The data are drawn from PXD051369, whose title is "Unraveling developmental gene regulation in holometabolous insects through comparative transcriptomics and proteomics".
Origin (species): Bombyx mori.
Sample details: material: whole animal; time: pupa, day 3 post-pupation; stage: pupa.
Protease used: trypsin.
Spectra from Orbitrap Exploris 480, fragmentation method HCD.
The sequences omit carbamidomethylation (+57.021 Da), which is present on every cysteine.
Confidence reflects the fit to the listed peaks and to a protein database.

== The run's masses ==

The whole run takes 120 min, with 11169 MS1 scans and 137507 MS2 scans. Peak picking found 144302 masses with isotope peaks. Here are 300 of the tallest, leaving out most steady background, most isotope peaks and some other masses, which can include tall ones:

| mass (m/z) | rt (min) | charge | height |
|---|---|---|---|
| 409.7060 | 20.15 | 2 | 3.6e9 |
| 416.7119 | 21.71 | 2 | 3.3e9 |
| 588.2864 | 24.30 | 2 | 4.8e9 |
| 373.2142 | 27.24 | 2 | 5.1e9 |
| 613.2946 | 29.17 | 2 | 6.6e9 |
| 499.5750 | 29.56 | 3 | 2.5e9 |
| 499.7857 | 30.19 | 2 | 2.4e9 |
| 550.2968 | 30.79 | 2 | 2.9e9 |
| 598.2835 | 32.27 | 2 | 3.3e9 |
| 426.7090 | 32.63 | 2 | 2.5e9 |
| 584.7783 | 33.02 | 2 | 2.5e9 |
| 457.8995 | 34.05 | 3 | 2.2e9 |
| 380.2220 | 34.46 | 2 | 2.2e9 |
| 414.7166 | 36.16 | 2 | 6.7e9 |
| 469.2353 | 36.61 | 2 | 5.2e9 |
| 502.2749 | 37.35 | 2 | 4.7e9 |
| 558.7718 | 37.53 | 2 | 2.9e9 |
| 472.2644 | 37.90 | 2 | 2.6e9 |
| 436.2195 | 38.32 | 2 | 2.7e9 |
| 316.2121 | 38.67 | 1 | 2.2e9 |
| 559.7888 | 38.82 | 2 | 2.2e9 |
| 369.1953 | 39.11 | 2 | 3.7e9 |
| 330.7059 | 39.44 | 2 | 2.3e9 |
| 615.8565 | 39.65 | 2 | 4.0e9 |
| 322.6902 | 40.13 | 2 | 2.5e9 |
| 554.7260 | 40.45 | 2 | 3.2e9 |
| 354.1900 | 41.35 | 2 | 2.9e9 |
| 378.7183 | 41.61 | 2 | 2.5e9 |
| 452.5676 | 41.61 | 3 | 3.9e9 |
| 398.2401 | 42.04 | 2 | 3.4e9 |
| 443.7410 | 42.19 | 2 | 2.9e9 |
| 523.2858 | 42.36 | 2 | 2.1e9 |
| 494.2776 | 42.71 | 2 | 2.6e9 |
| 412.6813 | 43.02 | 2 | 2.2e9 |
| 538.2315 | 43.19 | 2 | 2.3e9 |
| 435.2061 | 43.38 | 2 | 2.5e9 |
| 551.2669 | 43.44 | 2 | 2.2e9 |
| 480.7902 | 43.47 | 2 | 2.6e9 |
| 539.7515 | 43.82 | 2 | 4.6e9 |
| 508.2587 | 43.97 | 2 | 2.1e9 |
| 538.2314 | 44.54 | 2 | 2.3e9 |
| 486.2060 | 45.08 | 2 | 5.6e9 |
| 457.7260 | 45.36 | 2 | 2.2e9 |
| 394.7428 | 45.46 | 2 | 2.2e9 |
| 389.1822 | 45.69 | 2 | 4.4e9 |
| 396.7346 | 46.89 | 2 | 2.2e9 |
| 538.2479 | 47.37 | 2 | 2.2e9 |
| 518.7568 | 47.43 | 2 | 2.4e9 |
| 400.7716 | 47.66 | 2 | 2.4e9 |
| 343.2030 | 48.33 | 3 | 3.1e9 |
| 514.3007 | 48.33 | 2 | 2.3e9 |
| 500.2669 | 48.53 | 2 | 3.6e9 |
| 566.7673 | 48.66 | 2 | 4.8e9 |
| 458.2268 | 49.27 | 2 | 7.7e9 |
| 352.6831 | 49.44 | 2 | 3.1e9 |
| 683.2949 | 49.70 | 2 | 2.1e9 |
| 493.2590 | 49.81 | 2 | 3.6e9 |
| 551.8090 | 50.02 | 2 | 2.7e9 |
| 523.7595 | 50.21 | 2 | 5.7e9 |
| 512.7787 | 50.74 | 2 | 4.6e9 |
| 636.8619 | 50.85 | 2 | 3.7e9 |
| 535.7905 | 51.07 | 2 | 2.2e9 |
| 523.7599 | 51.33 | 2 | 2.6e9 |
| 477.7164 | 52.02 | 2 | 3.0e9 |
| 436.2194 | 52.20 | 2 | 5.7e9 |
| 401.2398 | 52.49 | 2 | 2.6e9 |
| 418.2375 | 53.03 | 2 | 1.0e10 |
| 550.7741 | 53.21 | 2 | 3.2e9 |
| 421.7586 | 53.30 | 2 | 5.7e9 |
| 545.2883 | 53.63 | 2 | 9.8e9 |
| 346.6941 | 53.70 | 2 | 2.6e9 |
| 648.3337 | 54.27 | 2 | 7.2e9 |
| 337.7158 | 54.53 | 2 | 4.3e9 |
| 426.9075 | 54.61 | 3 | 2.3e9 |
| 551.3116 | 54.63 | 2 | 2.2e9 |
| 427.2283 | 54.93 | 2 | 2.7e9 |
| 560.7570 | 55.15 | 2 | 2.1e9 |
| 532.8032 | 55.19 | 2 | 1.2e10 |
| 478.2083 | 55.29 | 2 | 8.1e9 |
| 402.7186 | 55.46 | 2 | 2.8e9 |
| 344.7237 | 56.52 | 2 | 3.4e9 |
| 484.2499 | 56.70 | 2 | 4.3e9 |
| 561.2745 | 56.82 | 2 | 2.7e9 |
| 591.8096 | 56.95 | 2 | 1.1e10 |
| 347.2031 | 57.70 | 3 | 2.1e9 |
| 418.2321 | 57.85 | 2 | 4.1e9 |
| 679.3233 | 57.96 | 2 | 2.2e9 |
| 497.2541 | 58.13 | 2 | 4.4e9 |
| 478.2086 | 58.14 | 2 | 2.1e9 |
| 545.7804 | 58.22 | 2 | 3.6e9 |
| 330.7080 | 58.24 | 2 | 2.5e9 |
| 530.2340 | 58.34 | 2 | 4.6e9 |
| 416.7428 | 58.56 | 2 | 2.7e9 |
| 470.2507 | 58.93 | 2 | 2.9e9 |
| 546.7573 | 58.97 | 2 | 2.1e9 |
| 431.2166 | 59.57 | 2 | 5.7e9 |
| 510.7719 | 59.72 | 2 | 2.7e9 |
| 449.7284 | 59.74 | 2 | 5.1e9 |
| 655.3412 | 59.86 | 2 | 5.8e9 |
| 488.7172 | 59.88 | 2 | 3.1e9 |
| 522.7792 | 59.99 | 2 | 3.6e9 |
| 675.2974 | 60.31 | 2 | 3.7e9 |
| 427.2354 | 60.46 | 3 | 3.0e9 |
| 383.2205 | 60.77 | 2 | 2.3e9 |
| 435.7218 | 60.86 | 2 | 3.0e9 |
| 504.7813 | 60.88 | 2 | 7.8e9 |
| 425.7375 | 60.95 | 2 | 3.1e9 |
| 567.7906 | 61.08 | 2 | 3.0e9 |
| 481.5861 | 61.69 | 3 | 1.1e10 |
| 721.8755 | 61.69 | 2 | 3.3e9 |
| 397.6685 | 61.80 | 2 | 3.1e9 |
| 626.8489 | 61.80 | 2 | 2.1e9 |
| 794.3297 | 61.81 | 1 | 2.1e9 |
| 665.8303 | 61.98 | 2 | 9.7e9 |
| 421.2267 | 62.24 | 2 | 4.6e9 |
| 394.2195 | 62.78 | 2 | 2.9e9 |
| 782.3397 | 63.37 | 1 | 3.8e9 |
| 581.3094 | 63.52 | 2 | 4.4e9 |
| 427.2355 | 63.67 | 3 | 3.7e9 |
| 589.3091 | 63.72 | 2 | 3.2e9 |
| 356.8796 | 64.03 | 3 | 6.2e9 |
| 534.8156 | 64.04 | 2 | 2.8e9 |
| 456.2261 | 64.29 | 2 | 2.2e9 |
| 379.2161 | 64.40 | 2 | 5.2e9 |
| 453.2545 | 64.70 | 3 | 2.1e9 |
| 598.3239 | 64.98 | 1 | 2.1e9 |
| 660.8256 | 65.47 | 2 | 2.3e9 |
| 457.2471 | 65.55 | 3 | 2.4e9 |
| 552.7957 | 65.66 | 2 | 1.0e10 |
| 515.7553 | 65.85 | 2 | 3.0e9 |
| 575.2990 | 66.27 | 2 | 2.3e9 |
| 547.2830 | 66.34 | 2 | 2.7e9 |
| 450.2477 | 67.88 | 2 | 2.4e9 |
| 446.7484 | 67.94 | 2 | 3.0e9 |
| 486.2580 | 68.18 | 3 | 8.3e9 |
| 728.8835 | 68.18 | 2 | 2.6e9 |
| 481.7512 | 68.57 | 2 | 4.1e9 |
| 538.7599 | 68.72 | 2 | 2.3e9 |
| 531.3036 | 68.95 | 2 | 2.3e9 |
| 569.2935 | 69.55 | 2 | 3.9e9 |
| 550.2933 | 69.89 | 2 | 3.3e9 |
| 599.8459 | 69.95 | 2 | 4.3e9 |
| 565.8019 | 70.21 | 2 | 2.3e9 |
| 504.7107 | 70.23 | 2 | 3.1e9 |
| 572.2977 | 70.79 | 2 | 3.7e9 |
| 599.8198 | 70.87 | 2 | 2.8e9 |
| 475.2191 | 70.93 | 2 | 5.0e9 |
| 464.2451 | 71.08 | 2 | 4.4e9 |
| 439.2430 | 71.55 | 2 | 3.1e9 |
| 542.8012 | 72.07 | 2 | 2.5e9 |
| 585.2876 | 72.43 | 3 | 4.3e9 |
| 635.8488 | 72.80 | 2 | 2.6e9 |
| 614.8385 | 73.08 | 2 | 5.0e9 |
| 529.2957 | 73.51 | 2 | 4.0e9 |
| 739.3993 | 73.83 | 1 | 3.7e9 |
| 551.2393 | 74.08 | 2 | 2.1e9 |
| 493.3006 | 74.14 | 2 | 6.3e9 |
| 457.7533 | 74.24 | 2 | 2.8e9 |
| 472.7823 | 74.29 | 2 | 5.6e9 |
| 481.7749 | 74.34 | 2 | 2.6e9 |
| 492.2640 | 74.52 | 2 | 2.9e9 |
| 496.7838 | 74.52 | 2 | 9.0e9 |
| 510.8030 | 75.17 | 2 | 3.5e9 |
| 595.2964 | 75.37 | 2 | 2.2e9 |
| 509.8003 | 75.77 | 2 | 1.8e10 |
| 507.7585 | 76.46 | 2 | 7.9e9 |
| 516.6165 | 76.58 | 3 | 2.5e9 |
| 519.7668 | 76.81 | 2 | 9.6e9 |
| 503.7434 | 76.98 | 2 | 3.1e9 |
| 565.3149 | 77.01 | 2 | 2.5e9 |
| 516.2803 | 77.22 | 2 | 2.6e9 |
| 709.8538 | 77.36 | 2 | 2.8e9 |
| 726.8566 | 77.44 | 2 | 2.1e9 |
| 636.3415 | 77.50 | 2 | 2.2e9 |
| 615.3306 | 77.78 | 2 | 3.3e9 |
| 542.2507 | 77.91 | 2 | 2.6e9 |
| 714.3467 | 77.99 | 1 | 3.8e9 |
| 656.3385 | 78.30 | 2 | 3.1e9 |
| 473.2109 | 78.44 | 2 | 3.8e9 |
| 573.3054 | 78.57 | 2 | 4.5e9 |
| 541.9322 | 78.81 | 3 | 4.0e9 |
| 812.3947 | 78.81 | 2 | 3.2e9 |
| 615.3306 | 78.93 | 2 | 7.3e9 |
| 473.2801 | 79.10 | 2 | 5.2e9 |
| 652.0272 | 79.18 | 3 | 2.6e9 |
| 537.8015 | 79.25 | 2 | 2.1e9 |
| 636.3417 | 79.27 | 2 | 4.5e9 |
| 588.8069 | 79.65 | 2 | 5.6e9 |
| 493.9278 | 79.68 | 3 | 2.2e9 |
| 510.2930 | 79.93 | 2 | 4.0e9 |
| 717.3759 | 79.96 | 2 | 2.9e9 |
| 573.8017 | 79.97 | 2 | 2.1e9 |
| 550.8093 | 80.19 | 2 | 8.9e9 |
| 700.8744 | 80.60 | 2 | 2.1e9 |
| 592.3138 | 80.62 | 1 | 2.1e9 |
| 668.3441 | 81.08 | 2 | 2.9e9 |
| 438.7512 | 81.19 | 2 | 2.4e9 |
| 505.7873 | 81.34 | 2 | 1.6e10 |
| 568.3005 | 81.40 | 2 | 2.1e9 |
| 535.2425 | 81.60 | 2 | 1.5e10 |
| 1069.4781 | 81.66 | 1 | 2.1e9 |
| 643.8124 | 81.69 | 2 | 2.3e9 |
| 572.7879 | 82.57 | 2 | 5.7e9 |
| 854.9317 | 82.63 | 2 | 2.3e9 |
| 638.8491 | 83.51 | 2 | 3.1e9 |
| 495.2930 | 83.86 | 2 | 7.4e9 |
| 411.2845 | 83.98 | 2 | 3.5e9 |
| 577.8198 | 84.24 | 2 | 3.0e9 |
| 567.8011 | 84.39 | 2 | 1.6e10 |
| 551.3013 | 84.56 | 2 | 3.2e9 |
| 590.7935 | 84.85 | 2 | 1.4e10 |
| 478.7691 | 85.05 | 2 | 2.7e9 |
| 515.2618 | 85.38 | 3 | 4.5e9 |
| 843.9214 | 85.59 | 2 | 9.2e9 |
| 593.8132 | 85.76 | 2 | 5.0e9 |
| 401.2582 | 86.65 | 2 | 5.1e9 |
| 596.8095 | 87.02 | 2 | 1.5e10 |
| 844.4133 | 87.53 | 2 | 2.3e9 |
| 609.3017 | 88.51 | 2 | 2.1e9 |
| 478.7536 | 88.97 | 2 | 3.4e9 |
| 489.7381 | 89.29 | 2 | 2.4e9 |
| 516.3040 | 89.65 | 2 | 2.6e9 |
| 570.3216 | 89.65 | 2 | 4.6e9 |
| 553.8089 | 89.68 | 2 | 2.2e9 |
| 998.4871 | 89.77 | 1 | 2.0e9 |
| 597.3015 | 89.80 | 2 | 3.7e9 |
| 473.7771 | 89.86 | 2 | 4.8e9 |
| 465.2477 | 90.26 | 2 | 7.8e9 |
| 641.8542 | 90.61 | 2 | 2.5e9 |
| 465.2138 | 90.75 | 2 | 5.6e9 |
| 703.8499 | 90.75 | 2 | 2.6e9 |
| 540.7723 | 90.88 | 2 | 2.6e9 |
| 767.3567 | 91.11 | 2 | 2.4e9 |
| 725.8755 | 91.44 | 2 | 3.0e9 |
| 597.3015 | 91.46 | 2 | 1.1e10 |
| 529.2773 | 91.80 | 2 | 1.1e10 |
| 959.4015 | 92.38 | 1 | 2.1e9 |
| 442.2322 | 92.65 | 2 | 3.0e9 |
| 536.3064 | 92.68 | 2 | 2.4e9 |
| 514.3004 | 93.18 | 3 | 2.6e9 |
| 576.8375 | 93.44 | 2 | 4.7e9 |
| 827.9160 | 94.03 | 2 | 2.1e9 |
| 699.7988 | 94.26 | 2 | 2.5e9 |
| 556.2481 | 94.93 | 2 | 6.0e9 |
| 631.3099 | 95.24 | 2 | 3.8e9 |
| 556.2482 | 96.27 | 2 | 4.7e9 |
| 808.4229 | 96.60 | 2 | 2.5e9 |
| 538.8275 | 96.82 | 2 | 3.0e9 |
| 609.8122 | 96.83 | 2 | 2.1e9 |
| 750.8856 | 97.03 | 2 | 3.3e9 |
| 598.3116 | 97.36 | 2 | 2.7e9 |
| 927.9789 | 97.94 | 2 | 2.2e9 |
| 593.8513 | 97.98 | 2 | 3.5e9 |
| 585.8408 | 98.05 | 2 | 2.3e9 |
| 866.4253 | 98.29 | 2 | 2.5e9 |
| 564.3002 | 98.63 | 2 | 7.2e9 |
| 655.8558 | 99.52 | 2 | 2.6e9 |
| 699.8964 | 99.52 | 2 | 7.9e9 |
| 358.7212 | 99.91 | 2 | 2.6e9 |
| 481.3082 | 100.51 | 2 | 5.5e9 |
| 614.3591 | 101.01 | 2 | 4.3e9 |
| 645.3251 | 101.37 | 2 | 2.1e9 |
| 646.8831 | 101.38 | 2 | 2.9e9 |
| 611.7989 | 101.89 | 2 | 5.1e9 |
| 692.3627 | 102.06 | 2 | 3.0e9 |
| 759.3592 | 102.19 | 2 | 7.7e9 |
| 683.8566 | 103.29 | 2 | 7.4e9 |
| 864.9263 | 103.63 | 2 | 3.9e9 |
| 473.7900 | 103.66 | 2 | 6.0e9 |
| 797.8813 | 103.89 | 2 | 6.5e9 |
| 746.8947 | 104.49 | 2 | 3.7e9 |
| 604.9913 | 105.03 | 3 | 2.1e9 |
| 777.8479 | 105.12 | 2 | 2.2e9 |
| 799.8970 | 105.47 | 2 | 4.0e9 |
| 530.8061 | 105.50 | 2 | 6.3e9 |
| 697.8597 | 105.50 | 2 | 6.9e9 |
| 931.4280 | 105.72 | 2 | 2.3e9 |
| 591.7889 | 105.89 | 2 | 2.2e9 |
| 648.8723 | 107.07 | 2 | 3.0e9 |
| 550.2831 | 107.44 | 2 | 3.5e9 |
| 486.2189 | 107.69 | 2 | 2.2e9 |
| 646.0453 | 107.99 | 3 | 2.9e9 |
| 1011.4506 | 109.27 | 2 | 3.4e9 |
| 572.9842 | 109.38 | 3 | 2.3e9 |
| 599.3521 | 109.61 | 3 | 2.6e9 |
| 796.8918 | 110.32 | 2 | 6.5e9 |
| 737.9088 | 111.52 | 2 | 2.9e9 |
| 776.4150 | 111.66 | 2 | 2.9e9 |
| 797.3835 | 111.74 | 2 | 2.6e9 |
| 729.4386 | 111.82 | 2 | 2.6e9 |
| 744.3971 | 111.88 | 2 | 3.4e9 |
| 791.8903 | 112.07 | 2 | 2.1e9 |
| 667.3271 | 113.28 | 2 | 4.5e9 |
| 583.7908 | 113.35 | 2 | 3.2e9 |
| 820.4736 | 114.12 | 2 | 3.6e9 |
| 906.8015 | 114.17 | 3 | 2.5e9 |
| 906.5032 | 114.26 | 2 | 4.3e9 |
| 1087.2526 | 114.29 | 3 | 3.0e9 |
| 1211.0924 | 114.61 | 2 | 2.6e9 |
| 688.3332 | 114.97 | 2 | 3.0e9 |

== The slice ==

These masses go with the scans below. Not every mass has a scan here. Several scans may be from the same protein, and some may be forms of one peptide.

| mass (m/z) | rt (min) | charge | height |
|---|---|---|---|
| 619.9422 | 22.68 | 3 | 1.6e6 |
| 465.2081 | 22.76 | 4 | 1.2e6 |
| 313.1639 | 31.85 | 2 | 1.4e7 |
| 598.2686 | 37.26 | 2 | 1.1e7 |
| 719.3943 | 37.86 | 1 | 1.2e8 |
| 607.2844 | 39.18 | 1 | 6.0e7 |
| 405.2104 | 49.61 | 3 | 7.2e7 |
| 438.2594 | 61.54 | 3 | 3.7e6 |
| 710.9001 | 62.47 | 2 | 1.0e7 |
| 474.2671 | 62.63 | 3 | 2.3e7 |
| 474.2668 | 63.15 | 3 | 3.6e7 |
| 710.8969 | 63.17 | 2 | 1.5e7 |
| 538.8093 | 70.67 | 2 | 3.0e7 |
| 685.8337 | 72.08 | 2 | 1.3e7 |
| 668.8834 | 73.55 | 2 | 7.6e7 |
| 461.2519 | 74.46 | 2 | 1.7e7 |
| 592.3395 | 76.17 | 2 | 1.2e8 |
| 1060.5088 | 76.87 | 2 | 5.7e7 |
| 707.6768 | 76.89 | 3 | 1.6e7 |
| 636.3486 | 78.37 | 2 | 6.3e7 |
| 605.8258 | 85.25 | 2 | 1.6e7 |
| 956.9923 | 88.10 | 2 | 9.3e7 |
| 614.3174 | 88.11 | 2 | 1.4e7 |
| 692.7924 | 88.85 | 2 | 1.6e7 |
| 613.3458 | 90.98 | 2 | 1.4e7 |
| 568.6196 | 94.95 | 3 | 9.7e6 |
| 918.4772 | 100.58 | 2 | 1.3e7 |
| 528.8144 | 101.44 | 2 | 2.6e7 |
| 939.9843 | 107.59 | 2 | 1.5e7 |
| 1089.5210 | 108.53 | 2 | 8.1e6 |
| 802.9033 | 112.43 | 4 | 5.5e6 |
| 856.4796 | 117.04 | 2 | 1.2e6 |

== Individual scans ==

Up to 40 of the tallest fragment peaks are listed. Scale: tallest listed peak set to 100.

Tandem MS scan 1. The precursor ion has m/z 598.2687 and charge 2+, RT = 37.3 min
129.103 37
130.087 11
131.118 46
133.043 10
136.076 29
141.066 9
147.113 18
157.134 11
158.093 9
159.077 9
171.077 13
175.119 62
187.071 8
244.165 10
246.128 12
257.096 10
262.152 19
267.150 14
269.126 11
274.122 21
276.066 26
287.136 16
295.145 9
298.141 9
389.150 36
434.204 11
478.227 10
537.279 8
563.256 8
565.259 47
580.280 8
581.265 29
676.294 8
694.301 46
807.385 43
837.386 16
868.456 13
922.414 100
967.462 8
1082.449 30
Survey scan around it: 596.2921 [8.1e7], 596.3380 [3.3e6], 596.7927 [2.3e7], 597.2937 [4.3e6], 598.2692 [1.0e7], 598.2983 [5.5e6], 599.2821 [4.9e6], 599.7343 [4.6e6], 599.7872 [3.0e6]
Annotated peaks:
175.119 → y1 +R
262.152 → y2 +S
478.227 → y4 +SE
565.259 → y5 +S
694.301 → y6 +E
807.385 → y7 +L
922.414 → y8 +D
1082.449 → y9 +C
274.122 → b2 +LC
389.150 → b3 +D
158.093 → y1-NH3
676.294 → y6-H2O
246.128 → a2
276.066 → CD internal
133.043 → imm. C(cam)
Call: LCDLESSESR
How sure: high
Other possibilities: nothing close
Source protein: protein-tyrosine-phosphatase (100579140, A0A8R2C9K8)

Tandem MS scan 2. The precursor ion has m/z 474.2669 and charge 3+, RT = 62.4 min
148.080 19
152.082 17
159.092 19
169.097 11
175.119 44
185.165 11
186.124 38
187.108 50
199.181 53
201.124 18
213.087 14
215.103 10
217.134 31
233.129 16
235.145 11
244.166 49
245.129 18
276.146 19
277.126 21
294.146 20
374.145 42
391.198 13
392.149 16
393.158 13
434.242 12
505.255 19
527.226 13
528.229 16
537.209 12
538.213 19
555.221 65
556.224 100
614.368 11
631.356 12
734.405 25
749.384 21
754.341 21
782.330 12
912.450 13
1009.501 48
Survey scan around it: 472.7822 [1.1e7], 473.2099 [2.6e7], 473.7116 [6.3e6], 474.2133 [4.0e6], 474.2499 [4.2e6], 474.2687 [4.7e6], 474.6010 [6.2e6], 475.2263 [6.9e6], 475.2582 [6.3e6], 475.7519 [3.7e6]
Annotated peaks:
434.242 → y3 +TWK
749.384 → y6 +SEV
912.450 → y7 +Y
1009.501 → y8 +P
505.255 → y8^2+
199.181 → a2
159.092 → imm. W
Call: LIGKPYSEVTWK
How sure: fairly high
Other possibilities: nothing close
Source protein: Ig-like domain-containing protein (A0A8R2M3H5)

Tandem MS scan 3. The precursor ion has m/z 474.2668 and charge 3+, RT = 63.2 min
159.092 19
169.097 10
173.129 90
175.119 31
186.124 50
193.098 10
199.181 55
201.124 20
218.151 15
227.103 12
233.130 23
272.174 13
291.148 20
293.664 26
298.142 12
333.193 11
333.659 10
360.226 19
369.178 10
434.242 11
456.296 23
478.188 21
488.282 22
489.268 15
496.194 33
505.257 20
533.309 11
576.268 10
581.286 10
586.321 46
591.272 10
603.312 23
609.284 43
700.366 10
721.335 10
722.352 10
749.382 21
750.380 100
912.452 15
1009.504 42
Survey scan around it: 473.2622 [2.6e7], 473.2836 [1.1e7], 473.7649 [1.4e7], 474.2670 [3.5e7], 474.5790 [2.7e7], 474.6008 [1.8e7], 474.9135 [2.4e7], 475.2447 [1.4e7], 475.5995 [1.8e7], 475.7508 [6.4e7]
Same precursor as scan 2. Shared peaks include scan 2's y3, y6, y7, y8 and y8^2+.
Annotated peaks:
333.193 → y2 +WK
434.242 → y3 +T
533.309 → y4 +V
749.382 → y6 +SE
912.452 → y7 +Y
1009.504 → y8 +P
505.257 → y8^2+
199.181 → a2
576.268 → PYSEV internal
159.092 → imm. W
Call: LIGKPYSEVTWK
How sure: high
Other possibilities: nothing close
Source protein: Ig-like domain-containing protein (A0A8R2M3H5)

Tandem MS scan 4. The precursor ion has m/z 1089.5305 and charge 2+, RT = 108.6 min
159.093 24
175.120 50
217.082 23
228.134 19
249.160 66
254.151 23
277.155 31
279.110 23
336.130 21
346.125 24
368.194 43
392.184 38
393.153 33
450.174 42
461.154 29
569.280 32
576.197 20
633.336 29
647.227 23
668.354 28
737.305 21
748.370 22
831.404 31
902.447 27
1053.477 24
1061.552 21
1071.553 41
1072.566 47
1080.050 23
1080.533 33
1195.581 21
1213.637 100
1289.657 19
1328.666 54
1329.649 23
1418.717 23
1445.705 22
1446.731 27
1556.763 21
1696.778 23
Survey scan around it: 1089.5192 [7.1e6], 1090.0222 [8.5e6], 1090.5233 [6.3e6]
Annotated peaks:
569.280 → y4
668.354 → y5 +V
831.404 → y6 +Y
902.447 → y7 +A
1213.637 → y10 +PTL
1328.666 → y11 +D
1556.763 → y13 +DI
277.155 → b2 +YL
392.184 → b3 +D
737.305 → b6 +TED
1329.649 → b12-H2O
249.160 → a2
1080.533 → precursor-H2O^2+
346.125 → DTE internal
461.154 → DTED internal
Call: YLDTEDIDPTLAYVQYMK
How sure: fairly high
Other possibilities: nothing close
Source protein: Suppressor of forked domain-containing protein (A0A8R2AQA7)

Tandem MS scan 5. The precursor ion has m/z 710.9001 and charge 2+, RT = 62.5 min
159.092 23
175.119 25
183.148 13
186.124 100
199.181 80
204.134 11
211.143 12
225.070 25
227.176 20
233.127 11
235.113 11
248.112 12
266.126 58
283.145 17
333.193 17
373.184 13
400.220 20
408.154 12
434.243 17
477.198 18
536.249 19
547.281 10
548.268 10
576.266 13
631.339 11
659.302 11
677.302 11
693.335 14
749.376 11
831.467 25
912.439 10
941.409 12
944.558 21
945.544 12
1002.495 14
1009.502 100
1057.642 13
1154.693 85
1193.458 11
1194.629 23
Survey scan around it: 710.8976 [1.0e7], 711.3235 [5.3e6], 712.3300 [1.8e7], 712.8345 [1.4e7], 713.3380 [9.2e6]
Same neutral mass as scan 2, in a different charge state and at about the same time. The peaks in common include scan 2's y3, y6, y7 and y8.
Annotated peaks:
333.193 → y2 +WK
434.243 → y3 +T
749.376 → y6 +SEV
912.439 → y7 +Y
1009.502 → y8 +P
1194.629 → y10 +GK
227.176 → b2 +LI
199.181 → a2
477.198 → PYSE internal
576.266 → PYSEV internal
159.092 → imm. W
Call: LIGKPYSEVTWK
How sure: fairly high
Other possibilities: nothing close
Source protein: Ig-like domain-containing protein (A0A8R2M3H5)

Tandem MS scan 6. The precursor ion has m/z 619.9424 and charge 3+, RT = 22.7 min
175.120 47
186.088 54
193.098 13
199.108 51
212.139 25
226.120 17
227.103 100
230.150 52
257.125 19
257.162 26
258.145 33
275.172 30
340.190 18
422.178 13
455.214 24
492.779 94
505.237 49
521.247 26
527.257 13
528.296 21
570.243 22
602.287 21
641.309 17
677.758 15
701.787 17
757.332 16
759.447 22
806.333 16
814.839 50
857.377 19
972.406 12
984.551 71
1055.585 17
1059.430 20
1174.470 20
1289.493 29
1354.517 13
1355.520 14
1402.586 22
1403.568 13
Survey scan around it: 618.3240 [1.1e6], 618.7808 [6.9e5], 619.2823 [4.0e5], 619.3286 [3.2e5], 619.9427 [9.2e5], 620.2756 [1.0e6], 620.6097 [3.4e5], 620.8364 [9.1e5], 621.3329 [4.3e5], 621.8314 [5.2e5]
Annotated peaks:
275.172 → y2 +QK
527.257 → y4 +HD
641.309 → y5 +N
857.377 → y7 +TD
972.406 → y8 +D
1059.430 → y9 +S
1174.470 → y10 +D
1289.493 → y11 +D
1402.586 → y12 +L
701.787 → y12^2+
814.839 → y14^2+ +PE
230.150 → b2 +TK
257.162 → y2-H2O
258.145 → y2-NH3
806.333 → y14-NH3^2+
212.139 → b2-H2O
340.190 → PEL internal
455.214 → PELD internal
570.243 → PELDD internal
Call: TKPELDDSDTDNHDQK
How sure: high
Other possibilities: nothing close
Source protein: Ig-like domain-containing protein (A0A8R2M3H5)

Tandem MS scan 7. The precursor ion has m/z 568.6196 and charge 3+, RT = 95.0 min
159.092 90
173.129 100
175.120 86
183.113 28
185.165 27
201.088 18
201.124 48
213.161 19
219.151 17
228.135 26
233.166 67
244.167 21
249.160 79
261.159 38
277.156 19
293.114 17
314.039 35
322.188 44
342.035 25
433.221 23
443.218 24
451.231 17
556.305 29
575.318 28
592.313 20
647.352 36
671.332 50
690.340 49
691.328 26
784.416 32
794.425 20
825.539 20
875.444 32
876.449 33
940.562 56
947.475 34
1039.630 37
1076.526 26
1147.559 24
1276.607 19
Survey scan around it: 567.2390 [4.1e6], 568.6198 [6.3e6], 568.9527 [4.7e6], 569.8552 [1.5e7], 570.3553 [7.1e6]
Annotated peaks:
175.120 → y1 +R
443.218 → y3 +MH
556.305 → y4 +I
671.332 → y5 +D
784.416 → y6 +L
947.475 → y7 +Y
1076.526 → y8 +E
1147.559 → y9 +A
1276.607 → y10 +E
228.135 → b2 +LN
Call: LNSIEAEYLDIMHR
How sure: high
Other possibilities: nothing close
Source protein: protein-tyrosine-phosphatase (100579140, A0A8R2C9K8)

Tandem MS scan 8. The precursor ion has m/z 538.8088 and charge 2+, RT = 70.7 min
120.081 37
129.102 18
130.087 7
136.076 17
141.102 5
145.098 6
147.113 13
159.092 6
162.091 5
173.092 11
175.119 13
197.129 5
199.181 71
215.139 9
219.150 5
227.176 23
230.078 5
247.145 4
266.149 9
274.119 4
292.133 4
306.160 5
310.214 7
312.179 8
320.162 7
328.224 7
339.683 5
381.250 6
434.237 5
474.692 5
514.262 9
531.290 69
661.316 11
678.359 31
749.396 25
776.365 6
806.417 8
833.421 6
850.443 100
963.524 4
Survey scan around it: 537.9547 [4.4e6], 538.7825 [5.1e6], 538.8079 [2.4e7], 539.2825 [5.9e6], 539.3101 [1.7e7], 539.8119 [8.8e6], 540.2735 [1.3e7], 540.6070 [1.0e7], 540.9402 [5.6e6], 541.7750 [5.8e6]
Annotated peaks:
175.119 → y1 +R
434.237 → y4 +TTG
531.290 → y5 +P
266.149 → y5^2+
678.359 → y6 +F
339.683 → y6^2+
749.396 → y7 +A
850.443 → y8 +T
963.524 → y9 +I
227.176 → b2 +LI
328.224 → b3 +T
514.262 → y5-NH3
833.421 → y8-NH3
310.214 → b3-H2O
381.250 → b4-H2O
199.181 → a2
145.098 → TA-CO internal
173.092 → TA internal
197.129 → IT-H2O internal
215.139 → IT internal
320.162 → TAF internal
120.081 → imm. F
Call: LITAFPTTGR
How sure: high
Other possibilities: nothing close
Source protein: Suppressor of forked domain-containing protein (A0A8R2AQA7)

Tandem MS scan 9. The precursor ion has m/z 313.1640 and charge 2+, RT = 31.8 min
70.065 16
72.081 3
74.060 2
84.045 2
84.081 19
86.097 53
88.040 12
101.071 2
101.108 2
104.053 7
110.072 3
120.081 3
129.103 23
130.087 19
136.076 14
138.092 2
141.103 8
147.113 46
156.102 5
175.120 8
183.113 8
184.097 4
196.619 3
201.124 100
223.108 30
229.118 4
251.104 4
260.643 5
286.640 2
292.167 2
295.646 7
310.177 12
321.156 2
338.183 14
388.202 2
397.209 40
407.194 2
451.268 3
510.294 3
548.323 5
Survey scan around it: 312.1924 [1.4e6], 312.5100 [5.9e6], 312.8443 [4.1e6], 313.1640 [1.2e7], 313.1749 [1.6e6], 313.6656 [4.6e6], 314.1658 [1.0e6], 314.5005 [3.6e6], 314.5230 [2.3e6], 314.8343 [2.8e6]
Annotated peaks: no assignments
Call: unassigned

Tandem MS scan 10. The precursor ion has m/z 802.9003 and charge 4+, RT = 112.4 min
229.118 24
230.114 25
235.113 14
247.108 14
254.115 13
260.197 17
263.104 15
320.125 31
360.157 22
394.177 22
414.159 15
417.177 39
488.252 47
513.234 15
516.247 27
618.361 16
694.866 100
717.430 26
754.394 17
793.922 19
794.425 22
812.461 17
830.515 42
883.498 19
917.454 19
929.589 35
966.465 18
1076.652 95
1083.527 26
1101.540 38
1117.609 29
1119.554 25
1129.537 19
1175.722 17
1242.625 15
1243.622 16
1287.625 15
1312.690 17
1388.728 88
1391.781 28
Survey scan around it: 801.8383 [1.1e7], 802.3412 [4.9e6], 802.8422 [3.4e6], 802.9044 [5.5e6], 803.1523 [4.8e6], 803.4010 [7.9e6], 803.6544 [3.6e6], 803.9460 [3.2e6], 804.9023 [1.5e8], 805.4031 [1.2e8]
Annotated peaks:
260.197 → y2 +LK
812.461 → y6
883.498 → y7 +A
1117.609 → y9 +PH
1388.728 → y12 +PSS
694.866 → y12^2+
229.118 → b2 +EV
754.394 → b6
917.454 → b7 +Y
1119.554 → b9 +TT
1101.540 → b9-H2O
1287.625 → b10-H2O
320.125 → DFG internal
360.157 → PDF internal
417.177 → PDFG internal
516.247 → PDFGV internal
Call: EVIQFHYTTWPDFGVPSSPHAFLEYLK
How sure: fairly high
Other possibilities: nothing close
Source protein: protein-tyrosine-phosphatase (100579140, A0A8R2C9K8)

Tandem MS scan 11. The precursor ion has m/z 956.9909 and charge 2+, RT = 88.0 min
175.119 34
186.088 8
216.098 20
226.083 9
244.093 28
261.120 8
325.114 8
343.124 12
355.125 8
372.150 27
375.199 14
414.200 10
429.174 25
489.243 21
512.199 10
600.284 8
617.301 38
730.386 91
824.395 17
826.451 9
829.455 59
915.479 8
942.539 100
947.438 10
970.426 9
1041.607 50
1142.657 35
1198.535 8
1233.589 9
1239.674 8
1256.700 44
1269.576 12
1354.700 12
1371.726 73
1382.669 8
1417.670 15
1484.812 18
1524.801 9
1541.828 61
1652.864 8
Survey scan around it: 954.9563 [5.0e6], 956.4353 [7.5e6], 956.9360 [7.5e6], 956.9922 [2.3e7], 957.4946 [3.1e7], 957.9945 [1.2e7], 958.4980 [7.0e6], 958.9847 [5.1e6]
Annotated peaks:
175.119 → y1 +R
375.199 → y3 +AE
489.243 → y4 +N
617.301 → y5 +Q
730.386 → y6 +L
829.455 → y7 +V
942.539 → y8 +L
1041.607 → y9 +V
1142.657 → y10 +T
1256.700 → y11 +N
1371.726 → y12 +D
1484.812 → y13 +L
1541.828 → y14 +G
244.093 → b2 +NE
372.150 → b3 +Q
429.174 → b4 +G
1239.674 → y11-NH3
1354.700 → y12-NH3
1524.801 → y14-NH3
1652.864 → y15-NH3
826.451 → y15-H2O^2+
226.083 → b2-H2O
355.125 → b3-NH3
216.098 → a2
186.088 → QG internal
414.200 → QGLD internal
Call: NEQGLDNTVLVLQNAER
How sure: high
Other possibilities: nothing close
Source protein: Ig-like domain-containing protein (A0A8R2M3H5)

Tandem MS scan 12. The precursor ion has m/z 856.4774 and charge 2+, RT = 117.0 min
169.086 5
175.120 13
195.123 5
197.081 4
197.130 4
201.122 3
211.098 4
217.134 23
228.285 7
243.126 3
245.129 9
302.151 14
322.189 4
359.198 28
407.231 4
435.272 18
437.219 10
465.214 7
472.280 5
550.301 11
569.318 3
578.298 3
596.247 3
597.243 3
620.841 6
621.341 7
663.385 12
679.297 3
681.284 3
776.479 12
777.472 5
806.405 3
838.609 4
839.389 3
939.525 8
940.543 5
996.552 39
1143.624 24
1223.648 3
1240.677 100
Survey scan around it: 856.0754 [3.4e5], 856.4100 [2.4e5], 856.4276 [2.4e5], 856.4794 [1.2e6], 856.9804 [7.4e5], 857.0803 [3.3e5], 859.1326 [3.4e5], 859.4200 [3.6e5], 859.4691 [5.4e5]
Annotated peaks: no assignments
Call: unassigned

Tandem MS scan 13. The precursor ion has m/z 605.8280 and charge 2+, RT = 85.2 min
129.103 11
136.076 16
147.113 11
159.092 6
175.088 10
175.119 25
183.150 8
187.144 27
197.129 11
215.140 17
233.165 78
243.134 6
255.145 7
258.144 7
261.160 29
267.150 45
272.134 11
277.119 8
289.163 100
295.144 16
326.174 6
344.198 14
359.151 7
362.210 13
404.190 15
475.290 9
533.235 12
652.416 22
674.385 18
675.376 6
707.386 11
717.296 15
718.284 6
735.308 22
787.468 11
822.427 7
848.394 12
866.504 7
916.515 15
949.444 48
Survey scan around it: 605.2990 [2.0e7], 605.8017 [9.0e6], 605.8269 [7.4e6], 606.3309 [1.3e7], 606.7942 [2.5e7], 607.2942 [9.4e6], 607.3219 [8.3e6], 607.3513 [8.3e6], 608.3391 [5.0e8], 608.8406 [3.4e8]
Annotated peaks:
147.113 → y1 +K
475.290 → y4 +SLQ
674.385 → y6 +AQ
787.468 → y7 +I
916.515 → y8 +E
295.144 → b2 +FF
129.103 → y1-H2O
258.144 → y2-NH3
267.150 → a2
Call: FFEIAQSLQK
How sure: high
Other possibilities: nothing close
Source protein: Cytochrome c oxidase assembly factor 7 homolog (A0A8R2HTD5)

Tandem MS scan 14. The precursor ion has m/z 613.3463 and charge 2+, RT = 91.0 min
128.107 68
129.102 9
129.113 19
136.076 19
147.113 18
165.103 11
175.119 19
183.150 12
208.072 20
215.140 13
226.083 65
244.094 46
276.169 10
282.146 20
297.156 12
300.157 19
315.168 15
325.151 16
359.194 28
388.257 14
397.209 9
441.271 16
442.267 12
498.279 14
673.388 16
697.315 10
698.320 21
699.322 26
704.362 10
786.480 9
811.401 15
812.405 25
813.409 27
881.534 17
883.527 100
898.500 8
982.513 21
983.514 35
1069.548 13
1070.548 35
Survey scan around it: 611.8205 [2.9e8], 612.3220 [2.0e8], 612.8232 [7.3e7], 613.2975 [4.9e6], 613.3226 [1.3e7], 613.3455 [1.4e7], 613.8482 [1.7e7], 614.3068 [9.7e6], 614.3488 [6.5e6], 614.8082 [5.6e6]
Annotated peaks:
147.113 → y1 +K
388.257 → y4 +AGL
673.388 → y7 +GEV
786.480 → y8 +L
883.527 → y9 +P
442.267 → y9^2+
244.094 → b2 +[+42.0106]-NS
129.102 → y1-H2O
226.083 → b2-H2O
325.151 → b3-H2O
315.168 → a3
282.146 → LGE-H2O internal
300.157 → LGE internal
397.209 → PLGE internal
Call: [+42.0106]-NSVPLGEVAGLK
How sure: medium
Other possibilities: nothing close
Source protein: Ig-like domain-containing protein (A0A8R2M3H5), if the peptide is right

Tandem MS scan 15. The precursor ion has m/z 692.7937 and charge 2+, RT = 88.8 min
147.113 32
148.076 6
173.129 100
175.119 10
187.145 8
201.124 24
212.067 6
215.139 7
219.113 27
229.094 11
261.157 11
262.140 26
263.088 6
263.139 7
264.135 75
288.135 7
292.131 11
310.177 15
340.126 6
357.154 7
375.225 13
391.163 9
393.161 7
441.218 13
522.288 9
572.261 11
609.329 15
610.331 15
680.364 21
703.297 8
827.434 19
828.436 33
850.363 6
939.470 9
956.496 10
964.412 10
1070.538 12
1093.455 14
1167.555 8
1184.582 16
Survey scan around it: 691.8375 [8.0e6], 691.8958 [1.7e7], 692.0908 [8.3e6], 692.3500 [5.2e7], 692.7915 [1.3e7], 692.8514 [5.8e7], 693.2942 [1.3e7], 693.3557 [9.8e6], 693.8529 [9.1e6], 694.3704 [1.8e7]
Annotated peaks: no assignments
Call: unassigned

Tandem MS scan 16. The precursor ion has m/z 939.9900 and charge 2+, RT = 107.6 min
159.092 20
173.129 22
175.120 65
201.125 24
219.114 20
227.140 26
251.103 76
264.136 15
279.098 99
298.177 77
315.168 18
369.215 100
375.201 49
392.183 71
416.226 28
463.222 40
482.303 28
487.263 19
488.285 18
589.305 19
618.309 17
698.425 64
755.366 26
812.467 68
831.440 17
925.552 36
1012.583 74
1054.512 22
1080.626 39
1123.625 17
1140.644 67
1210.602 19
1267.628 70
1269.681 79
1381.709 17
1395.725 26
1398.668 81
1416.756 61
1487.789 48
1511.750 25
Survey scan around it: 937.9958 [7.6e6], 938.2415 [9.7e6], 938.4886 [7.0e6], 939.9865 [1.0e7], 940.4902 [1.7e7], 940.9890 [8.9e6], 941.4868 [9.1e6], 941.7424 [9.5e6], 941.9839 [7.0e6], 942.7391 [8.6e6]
Annotated peaks:
175.120 → y1 +R
375.201 → y3 +AE
488.285 → y4 +I
698.425 → y6 +PI
812.467 → y7 +N
925.552 → y8 +I
1012.583 → y9 +S
1140.644 → y10 +Q
1269.681 → y11 +E
1416.756 → y12 +F
1487.789 → y13 +A
279.098 → b2 +DY
392.183 → b3 +I
463.222 → b4 +A
1123.625 → y10-NH3
251.103 → a2
173.129 → SI-CO internal
201.125 → SI internal
219.114 → AF internal
315.168 → SIN internal
Call: DYIAFEQSINPIIAER
How sure: fairly high
Other possibilities: nothing close
Source protein: Suppressor of forked domain-containing protein (A0A8R2AQA7)

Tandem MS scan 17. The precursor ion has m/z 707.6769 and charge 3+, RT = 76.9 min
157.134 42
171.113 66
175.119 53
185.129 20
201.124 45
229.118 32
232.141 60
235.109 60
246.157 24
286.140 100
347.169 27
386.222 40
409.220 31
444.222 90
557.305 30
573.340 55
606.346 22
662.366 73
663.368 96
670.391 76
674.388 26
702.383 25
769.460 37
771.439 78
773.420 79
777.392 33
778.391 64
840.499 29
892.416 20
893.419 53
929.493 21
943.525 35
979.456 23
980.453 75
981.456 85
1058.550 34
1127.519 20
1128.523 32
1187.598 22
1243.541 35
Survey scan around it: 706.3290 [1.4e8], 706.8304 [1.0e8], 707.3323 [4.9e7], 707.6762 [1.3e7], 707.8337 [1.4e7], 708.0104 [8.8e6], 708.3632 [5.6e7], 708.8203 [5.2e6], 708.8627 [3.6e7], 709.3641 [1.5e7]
Annotated peaks:
175.119 → y1 +R
674.388 → y6
771.439 → y7 +P
386.222 → y7^2+
Call: ADAGLYQCSPAGGTPADVTLR at M+1
How sure: low
Other possibilities: nothing close
Source protein: Ig-like domain-containing protein (A0A8R2M3H5), if the peptide is right

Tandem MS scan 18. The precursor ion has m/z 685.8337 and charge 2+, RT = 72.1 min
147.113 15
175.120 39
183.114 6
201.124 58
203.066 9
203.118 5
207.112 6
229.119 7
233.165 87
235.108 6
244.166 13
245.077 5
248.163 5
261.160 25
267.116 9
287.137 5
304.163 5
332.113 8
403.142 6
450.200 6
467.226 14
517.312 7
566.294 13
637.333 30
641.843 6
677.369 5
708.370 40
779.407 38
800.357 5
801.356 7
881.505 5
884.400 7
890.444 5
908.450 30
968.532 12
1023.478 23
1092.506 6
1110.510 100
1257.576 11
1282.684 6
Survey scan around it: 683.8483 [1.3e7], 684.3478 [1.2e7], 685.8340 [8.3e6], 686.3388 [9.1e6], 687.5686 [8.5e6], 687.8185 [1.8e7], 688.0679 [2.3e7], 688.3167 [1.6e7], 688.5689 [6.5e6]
Annotated peaks:
175.120 → y1 +R
304.163 → y2 +E
467.226 → y3 +Y
566.294 → y4 +V
637.333 → y5 +A
708.370 → y6 +A
779.407 → y7 +A
908.450 → y8 +E
1023.478 → y9 +D
1110.510 → y10 +S
1257.576 → y11 +F
261.160 → b2 +LF
287.137 → y2-NH3
450.200 → y3-NH3
890.444 → y8-H2O
1092.506 → y10-H2O
233.165 → a2
203.066 → SD internal
207.112 → FS-CO internal
235.108 → FS internal
245.077 → DE internal
Call: LFSDEAAAVYER
How sure: high
Other possibilities: nothing close
Source protein: Suppressor of forked domain-containing protein (A0A8R2AQA7)

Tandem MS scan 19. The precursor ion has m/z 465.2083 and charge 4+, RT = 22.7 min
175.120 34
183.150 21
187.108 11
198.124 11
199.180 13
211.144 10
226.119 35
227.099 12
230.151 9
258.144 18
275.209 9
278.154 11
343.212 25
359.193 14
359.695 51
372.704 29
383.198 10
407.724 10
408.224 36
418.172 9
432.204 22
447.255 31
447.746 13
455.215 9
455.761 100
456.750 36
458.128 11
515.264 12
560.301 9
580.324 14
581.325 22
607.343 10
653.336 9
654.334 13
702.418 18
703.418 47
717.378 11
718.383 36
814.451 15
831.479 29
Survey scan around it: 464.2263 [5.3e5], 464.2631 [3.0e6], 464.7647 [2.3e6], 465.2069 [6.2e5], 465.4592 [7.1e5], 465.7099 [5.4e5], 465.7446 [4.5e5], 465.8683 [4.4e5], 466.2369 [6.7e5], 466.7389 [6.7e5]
Annotated peaks:
230.151 → b2 +TK
258.144 → y2-NH3
Call: TKPELDDSDTDNHDQK
How sure: low
Other possibilities: nothing close
Source protein: Ig-like domain-containing protein (A0A8R2M3H5), if the peptide is right

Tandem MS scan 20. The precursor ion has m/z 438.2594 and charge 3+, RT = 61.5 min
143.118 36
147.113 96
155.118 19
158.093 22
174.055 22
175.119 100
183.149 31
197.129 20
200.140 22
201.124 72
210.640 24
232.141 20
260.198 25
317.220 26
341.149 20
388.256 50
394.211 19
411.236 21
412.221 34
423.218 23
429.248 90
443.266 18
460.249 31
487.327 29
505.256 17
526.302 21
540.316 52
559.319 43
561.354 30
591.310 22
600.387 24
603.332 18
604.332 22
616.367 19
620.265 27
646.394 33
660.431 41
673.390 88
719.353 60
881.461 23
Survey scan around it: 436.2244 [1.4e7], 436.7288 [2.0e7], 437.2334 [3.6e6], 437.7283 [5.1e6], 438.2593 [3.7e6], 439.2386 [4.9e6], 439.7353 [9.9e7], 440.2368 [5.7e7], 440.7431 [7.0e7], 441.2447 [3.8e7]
Annotated peaks:
147.113 → y1 +K
260.198 → y2 +L
317.220 → y3 +G
388.256 → y4 +A
487.327 → y5 +V
616.367 → y6 +E
673.390 → y7 +G
429.248 → b4
526.302 → b5 +P
411.236 → b4-H2O
412.221 → b4-NH3
Call: KNSVPLGEVAGLK at M+1
How sure: high
Other possibilities: nothing close
Source protein: Ig-like domain-containing protein (A0A8R2M3H5)

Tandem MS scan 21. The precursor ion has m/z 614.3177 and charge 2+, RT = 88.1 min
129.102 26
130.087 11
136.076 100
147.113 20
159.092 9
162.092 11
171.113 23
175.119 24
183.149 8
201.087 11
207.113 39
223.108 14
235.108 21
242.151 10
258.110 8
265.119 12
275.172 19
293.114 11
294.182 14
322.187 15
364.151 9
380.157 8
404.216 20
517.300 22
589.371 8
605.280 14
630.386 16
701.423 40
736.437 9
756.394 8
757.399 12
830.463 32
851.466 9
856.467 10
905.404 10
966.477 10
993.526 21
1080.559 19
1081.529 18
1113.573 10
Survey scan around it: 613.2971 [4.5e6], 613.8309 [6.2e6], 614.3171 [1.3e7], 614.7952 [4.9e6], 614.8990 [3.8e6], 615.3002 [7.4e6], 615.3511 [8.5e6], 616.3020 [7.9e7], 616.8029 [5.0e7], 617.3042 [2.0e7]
Annotated peaks:
147.113 → y1 +K
275.172 → y3 +GA
404.216 → y4 +E
517.300 → y5 +I
630.386 → y6 +I
701.423 → y7 +A
830.463 → y8 +E
993.526 → y9 +Y
1080.559 → y10 +S
235.108 → b2 +FS
1081.529 → b10
129.102 → y1-H2O
130.087 → y1-NH3
380.157 → b3-H2O
207.113 → a2
201.087 → EA internal
258.110 → EGA internal
265.119 → YE-CO internal
293.114 → YE internal
364.151 → YEA internal
136.076 → imm. Y
Call: FSYEAIIEGAK
How sure: high
Other possibilities: nothing close
Source protein: protein-tyrosine-phosphatase (100579140, A0A8R2C9K8)

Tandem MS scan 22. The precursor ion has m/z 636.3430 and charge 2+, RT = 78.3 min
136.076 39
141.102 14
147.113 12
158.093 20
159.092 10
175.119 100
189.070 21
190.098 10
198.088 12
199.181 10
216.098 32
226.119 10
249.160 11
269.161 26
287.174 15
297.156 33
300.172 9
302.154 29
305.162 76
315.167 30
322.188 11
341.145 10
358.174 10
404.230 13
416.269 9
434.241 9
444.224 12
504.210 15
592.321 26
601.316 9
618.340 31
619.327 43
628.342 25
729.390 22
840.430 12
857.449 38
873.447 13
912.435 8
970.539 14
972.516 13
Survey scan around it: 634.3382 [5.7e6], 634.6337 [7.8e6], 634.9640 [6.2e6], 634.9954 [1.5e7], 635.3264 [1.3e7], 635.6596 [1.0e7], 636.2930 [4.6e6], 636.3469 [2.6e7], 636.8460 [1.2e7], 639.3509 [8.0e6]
Annotated peaks:
175.119 → y1 +R
628.342 → y5
729.390 → y6 +T
857.449 → y7 +Q
970.539 → y8 +I
189.070 → b2 +MG
302.154 → b3 +L
158.093 → y1-NH3
840.430 → y7-NH3
341.145 → PDQ internal
Call: MGLIQTPDQLR
How sure: high
Other possibilities: nothing close
Source protein: protein-tyrosine-phosphatase (100579140, A0A8R2C9K8)

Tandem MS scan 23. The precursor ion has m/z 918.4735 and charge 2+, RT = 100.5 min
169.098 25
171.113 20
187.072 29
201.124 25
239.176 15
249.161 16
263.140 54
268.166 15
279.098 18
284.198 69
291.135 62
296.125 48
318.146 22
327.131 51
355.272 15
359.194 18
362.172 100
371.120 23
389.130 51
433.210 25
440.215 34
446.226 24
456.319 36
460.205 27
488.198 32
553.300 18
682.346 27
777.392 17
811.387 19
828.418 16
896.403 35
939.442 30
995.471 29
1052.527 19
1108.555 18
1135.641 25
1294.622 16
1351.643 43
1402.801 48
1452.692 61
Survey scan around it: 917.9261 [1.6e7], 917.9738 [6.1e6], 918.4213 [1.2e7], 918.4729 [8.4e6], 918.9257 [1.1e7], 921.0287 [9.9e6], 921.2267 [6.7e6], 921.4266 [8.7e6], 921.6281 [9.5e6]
Annotated peaks: no assignments
Call: no confident match

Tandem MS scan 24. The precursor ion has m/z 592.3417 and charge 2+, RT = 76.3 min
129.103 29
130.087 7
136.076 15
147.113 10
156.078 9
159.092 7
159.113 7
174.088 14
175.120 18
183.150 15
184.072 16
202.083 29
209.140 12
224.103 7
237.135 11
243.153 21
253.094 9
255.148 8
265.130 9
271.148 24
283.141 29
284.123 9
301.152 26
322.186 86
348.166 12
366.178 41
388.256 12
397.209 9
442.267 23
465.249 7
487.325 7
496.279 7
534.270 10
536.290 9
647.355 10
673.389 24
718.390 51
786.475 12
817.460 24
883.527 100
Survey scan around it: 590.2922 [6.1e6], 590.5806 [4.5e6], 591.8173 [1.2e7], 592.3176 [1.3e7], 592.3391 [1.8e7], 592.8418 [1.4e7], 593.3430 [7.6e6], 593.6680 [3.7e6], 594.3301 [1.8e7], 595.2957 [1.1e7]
Annotated peaks:
147.113 → y1 +K
388.256 → y4 +AGL
487.325 → y5 +V
673.389 → y7 +GE
786.475 → y8 +L
883.527 → y9 +P
442.267 → y9^2+
202.083 → b2 +NS
301.152 → b3 +V
129.103 → y1-H2O
130.087 → y1-NH3
184.072 → b2-H2O
283.141 → b3-H2O
284.123 → b3-NH3
174.088 → a2
397.209 → PLGE internal
496.279 → PLGEV internal
Call: NSVPLGEVAGLK
How sure: fairly high
Other possibilities: nothing close
Source protein: Ig-like domain-containing protein (A0A8R2M3H5)
Further peaks fit a co-eluting peptide: LDHVALPDFR/2 at m/z 591.82, with y1 175.120, y2 322.186, b3 366.178, b4 465.249, y4 534.270, y5 647.355, y6 718.390, y7 817.460

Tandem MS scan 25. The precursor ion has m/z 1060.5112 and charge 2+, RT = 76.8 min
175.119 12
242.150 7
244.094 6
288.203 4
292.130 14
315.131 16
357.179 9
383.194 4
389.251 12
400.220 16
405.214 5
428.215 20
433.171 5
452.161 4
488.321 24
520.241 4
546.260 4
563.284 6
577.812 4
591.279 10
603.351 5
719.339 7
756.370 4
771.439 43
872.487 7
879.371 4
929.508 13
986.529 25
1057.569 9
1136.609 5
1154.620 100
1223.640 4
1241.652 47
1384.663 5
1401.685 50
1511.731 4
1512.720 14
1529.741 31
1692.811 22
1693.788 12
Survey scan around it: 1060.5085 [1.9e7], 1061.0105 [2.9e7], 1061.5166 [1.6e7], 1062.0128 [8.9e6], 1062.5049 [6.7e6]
Annotated peaks:
175.119 → y1 +R
288.203 → y2 +L
389.251 → y3 +T
488.321 → y4 +V
603.351 → y5 +D
771.439 → y7 +PA
872.487 → y8 +T
929.508 → y9 +G
986.529 → y10 +G
1057.569 → y11 +A
1154.620 → y12 +P
577.812 → y12^2+
1241.652 → y13 +S
1401.685 → y14 +C
1529.741 → y15 +Q
1692.811 → y16 +Y
315.131 → b4
428.215 → b5 +L
591.279 → b6 +Y
719.339 → b7 +Q
879.371 → b8 +C
1136.609 → y12-H2O
1223.640 → y13-H2O
1384.663 → y14-NH3
1511.731 → y15-H2O
1512.720 → y15-NH3
756.370 → y15-H2O^2+
400.220 → a5
563.284 → a6
242.150 → AGL internal
244.094 → DAG internal
292.130 → YQ internal
357.179 → DAGL internal
383.194 → PADV internal
405.214 → LYQ internal
452.161 → YQC internal
Call: ADAGLYQCSPAGGTPADVTLR
How sure: high
Other possibilities: nothing close
Source protein: Ig-like domain-containing protein (A0A8R2M3H5)

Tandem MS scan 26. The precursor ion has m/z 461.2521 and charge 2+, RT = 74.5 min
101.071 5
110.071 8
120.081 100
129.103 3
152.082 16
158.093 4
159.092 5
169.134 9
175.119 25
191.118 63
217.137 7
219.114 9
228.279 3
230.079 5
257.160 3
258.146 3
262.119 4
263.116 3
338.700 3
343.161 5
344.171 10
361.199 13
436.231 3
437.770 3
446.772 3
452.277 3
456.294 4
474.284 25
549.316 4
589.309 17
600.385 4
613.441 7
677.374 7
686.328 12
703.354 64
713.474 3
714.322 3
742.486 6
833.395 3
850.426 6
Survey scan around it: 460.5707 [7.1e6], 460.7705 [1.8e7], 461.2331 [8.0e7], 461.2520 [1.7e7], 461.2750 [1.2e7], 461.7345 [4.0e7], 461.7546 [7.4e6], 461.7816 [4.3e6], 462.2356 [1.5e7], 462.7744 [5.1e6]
Annotated peaks:
175.119 → y1 +R
436.231 → y3 +FN
549.316 → y4 +L
677.374 → y5 +Q
158.093 → y1-NH3
217.137 → a2
101.071 → imm. Q
120.081 → imm. F
Call: LMQLFNR
How sure: high
Other possibilities: nothing close
Source protein: Suppressor of forked domain-containing protein (A0A8R2AQA7)

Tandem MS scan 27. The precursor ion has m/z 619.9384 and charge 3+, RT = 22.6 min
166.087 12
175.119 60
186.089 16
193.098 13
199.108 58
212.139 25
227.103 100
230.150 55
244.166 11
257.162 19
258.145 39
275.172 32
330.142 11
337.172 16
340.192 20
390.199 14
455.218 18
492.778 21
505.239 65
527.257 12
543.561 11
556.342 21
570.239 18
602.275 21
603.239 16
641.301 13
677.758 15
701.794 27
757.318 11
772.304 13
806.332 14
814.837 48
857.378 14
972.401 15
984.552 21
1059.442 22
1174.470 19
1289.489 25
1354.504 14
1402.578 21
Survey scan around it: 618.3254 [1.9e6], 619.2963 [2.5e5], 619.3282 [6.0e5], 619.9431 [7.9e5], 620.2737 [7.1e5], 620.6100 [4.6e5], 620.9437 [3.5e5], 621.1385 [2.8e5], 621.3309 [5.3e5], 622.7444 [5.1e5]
Same precursor as scan 6 and at about the same time. Shared peaks include that scan's y7, y8, y9, y10, y11, y12, y12^2+ and y14^2+.
Annotated peaks:
275.172 → y2 +QK
390.199 → y3 +D
527.257 → y4 +H
641.301 → y5 +N
857.378 → y7 +TD
972.401 → y8 +D
1059.442 → y9 +S
1174.470 → y10 +D
1289.489 → y11 +D
1402.578 → y12 +L
701.794 → y12^2+
814.837 → y14^2+ +PE
543.561 → y14^3+
230.150 → b2 +TK
257.162 → y2-H2O
258.145 → y2-NH3
757.318 → y13-H2O^2+
806.332 → y14-NH3^2+
212.139 → b2-H2O
199.108 → PE-CO internal
227.103 → PE internal
455.218 → PELD internal
570.239 → PELDD internal
Call: TKPELDDSDTDNHDQK
How sure: fairly high
Other possibilities: nothing close
Source protein: Ig-like domain-containing protein (A0A8R2M3H5)

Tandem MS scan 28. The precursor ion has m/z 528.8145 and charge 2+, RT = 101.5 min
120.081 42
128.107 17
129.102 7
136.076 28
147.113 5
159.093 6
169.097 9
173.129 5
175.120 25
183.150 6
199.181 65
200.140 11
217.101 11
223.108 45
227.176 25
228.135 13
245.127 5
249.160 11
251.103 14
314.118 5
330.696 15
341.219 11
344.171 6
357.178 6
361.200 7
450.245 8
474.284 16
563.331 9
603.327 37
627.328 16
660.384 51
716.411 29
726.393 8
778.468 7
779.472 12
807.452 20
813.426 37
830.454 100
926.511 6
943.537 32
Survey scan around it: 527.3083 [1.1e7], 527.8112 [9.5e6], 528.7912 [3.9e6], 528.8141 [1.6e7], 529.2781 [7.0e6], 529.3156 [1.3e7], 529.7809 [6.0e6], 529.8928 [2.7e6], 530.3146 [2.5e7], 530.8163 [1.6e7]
Annotated peaks:
175.120 → y1 +R
361.200 → y2 +W
474.284 → y3 +L
603.327 → y4 +E
716.411 → y5 +I
830.454 → y6 +N
943.537 → y7 +L
227.176 → b2 +IL
341.219 → b3 +N
344.171 → y2-NH3
813.426 → y6-NH3
926.511 → y7-NH3
199.181 → a2
200.140 → LN-CO internal
228.135 → LN internal
357.178 → NIE internal
159.093 → imm. W
Call: ILNIELWR
How sure: high
Other possibilities: nothing close
Source protein: Suppressor of forked domain-containing protein (A0A8R2AQA7)
Further peaks fit a co-eluting peptide: SYFPIQFR/2 at m/z 529.28, with b2 251.103, y3 450.245, y4 563.331, y5 660.384, y6 807.452

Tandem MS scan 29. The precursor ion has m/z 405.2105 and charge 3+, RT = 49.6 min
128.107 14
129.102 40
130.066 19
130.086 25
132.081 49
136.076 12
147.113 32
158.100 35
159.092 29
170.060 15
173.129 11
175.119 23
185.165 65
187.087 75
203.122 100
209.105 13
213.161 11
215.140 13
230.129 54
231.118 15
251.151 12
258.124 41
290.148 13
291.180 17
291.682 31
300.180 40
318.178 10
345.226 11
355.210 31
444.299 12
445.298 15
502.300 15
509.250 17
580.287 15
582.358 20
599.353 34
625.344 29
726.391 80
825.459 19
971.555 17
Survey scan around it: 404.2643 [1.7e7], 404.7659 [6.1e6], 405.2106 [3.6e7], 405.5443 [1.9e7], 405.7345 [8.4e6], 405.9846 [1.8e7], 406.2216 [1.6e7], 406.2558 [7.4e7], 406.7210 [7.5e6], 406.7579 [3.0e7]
Annotated peaks:
147.113 → y1 +K
355.210 → y3 +HA
625.344 → y6 +GNV
726.391 → y7 +T
825.459 → y8 +V
258.124 → b2 +AW
129.102 → y1-H2O
130.086 → y1-NH3
230.129 → a2
159.092 → imm. W
Call: AWMVTGNVHAK
How sure: high
Other possibilities: nothing close
Source protein: Ig-like domain-containing protein (A0A8R2M3H5)

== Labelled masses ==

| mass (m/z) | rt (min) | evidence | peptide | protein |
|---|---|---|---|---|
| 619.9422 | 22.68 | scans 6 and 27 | TKPELDDSDTDNHDQK | Ig-like domain-containing protein (A0A8R2M3H5) |
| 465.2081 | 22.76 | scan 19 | TKPELDDSDTDNHDQK (uncertain) | Ig-like domain-containing protein (A0A8R2M3H5), if the peptide is right |
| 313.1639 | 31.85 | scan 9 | unlabelled | - |
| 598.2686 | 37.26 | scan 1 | LCDLESSESR | protein-tyrosine-phosphatase (A0A8R2C9K8) |
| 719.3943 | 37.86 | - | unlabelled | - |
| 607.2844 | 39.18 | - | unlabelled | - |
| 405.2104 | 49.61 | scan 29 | AWMVTGNVHAK | Ig-like domain-containing protein (A0A8R2M3H5) |
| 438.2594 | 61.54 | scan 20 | KNSVPLGEVAGLK at M+1 | Ig-like domain-containing protein (A0A8R2M3H5) |
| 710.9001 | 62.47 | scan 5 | LIGKPYSEVTWK | Ig-like domain-containing protein (A0A8R2M3H5) |
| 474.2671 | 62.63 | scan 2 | LIGKPYSEVTWK | Ig-like domain-containing protein (A0A8R2M3H5) |
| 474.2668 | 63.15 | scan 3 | LIGKPYSEVTWK | Ig-like domain-containing protein (A0A8R2M3H5) |
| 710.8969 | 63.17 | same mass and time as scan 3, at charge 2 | LIGKPYSEVTWK | Ig-like domain-containing protein (A0A8R2M3H5) |
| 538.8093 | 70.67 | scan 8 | LITAFPTTGR | Suppressor of forked domain-containing protein (A0A8R2AQA7) |
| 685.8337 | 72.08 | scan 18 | LFSDEAAAVYER | Suppressor of forked domain-containing protein (A0A8R2AQA7) |
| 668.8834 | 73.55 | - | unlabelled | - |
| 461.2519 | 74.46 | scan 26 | LMQLFNR | Suppressor of forked domain-containing protein (A0A8R2AQA7) |
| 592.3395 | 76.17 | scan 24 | NSVPLGEVAGLK | Ig-like domain-containing protein (A0A8R2M3H5) |
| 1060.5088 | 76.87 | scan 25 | ADAGLYQCSPAGGTPADVTLR | Ig-like domain-containing protein (A0A8R2M3H5) |
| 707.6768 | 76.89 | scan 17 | ADAGLYQCSPAGGTPADVTLR at M+1 (uncertain) | Ig-like domain-containing protein (A0A8R2M3H5), if the peptide is right |
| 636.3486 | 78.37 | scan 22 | MGLIQTPDQLR | protein-tyrosine-phosphatase (A0A8R2C9K8) |
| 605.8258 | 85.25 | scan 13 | FFEIAQSLQK | Cytochrome c oxidase assembly factor 7 homolog (A0A8R2HTD5) |
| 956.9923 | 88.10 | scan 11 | NEQGLDNTVLVLQNAER | Ig-like domain-containing protein (A0A8R2M3H5) |
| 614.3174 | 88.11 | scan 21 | FSYEAIIEGAK | protein-tyrosine-phosphatase (A0A8R2C9K8) |
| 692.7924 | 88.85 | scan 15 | unlabelled | - |
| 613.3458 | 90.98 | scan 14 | [+42.0106]-NSVPLGEVAGLK (uncertain) | Ig-like domain-containing protein (A0A8R2M3H5), if the peptide is right |
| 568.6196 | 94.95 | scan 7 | LNSIEAEYLDIMHR | protein-tyrosine-phosphatase (A0A8R2C9K8) |
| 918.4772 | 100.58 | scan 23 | unlabelled | - |
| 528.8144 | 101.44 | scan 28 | ILNIELWR | Suppressor of forked domain-containing protein (A0A8R2AQA7) |
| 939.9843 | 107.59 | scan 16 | DYIAFEQSINPIIAER | Suppressor of forked domain-containing protein (A0A8R2AQA7) |
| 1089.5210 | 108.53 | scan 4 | YLDTEDIDPTLAYVQYMK | Suppressor of forked domain-containing protein (A0A8R2AQA7) |
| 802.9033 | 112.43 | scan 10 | EVIQFHYTTWPDFGVPSSPHAFLEYLK | protein-tyrosine-phosphatase (A0A8R2C9K8) |
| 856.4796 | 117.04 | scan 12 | unlabelled | - |

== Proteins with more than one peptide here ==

- Scans 1, 7, 10, 21 and 22: 5 peptides of protein-tyrosine-phosphatase (100579140, A0A8R2C9K8). These scans cover residues 5-18, 169-205 and 266-287 of its 450 residues.
- Scans 2, 3, 5, 6, 11, 20, 24, 25, 27 and 29: 7 peptides of Ig-like domain-containing protein (A0A8R2M3H5). These scans cover residues 173-185, 224-234, 253-264, 289-326 and 359-374 of its 376 residues. Scans 14, 17 and 19 may belong here too.
- Scans 4, 8, 16, 18, 26 and 28: 6 peptides of Suppressor of forked domain-containing protein (A0A8R2AQA7). These scans cover residues 56-65, 94-101, 188-203, 318-329, 365-382 and 645-651 of its 727 residues.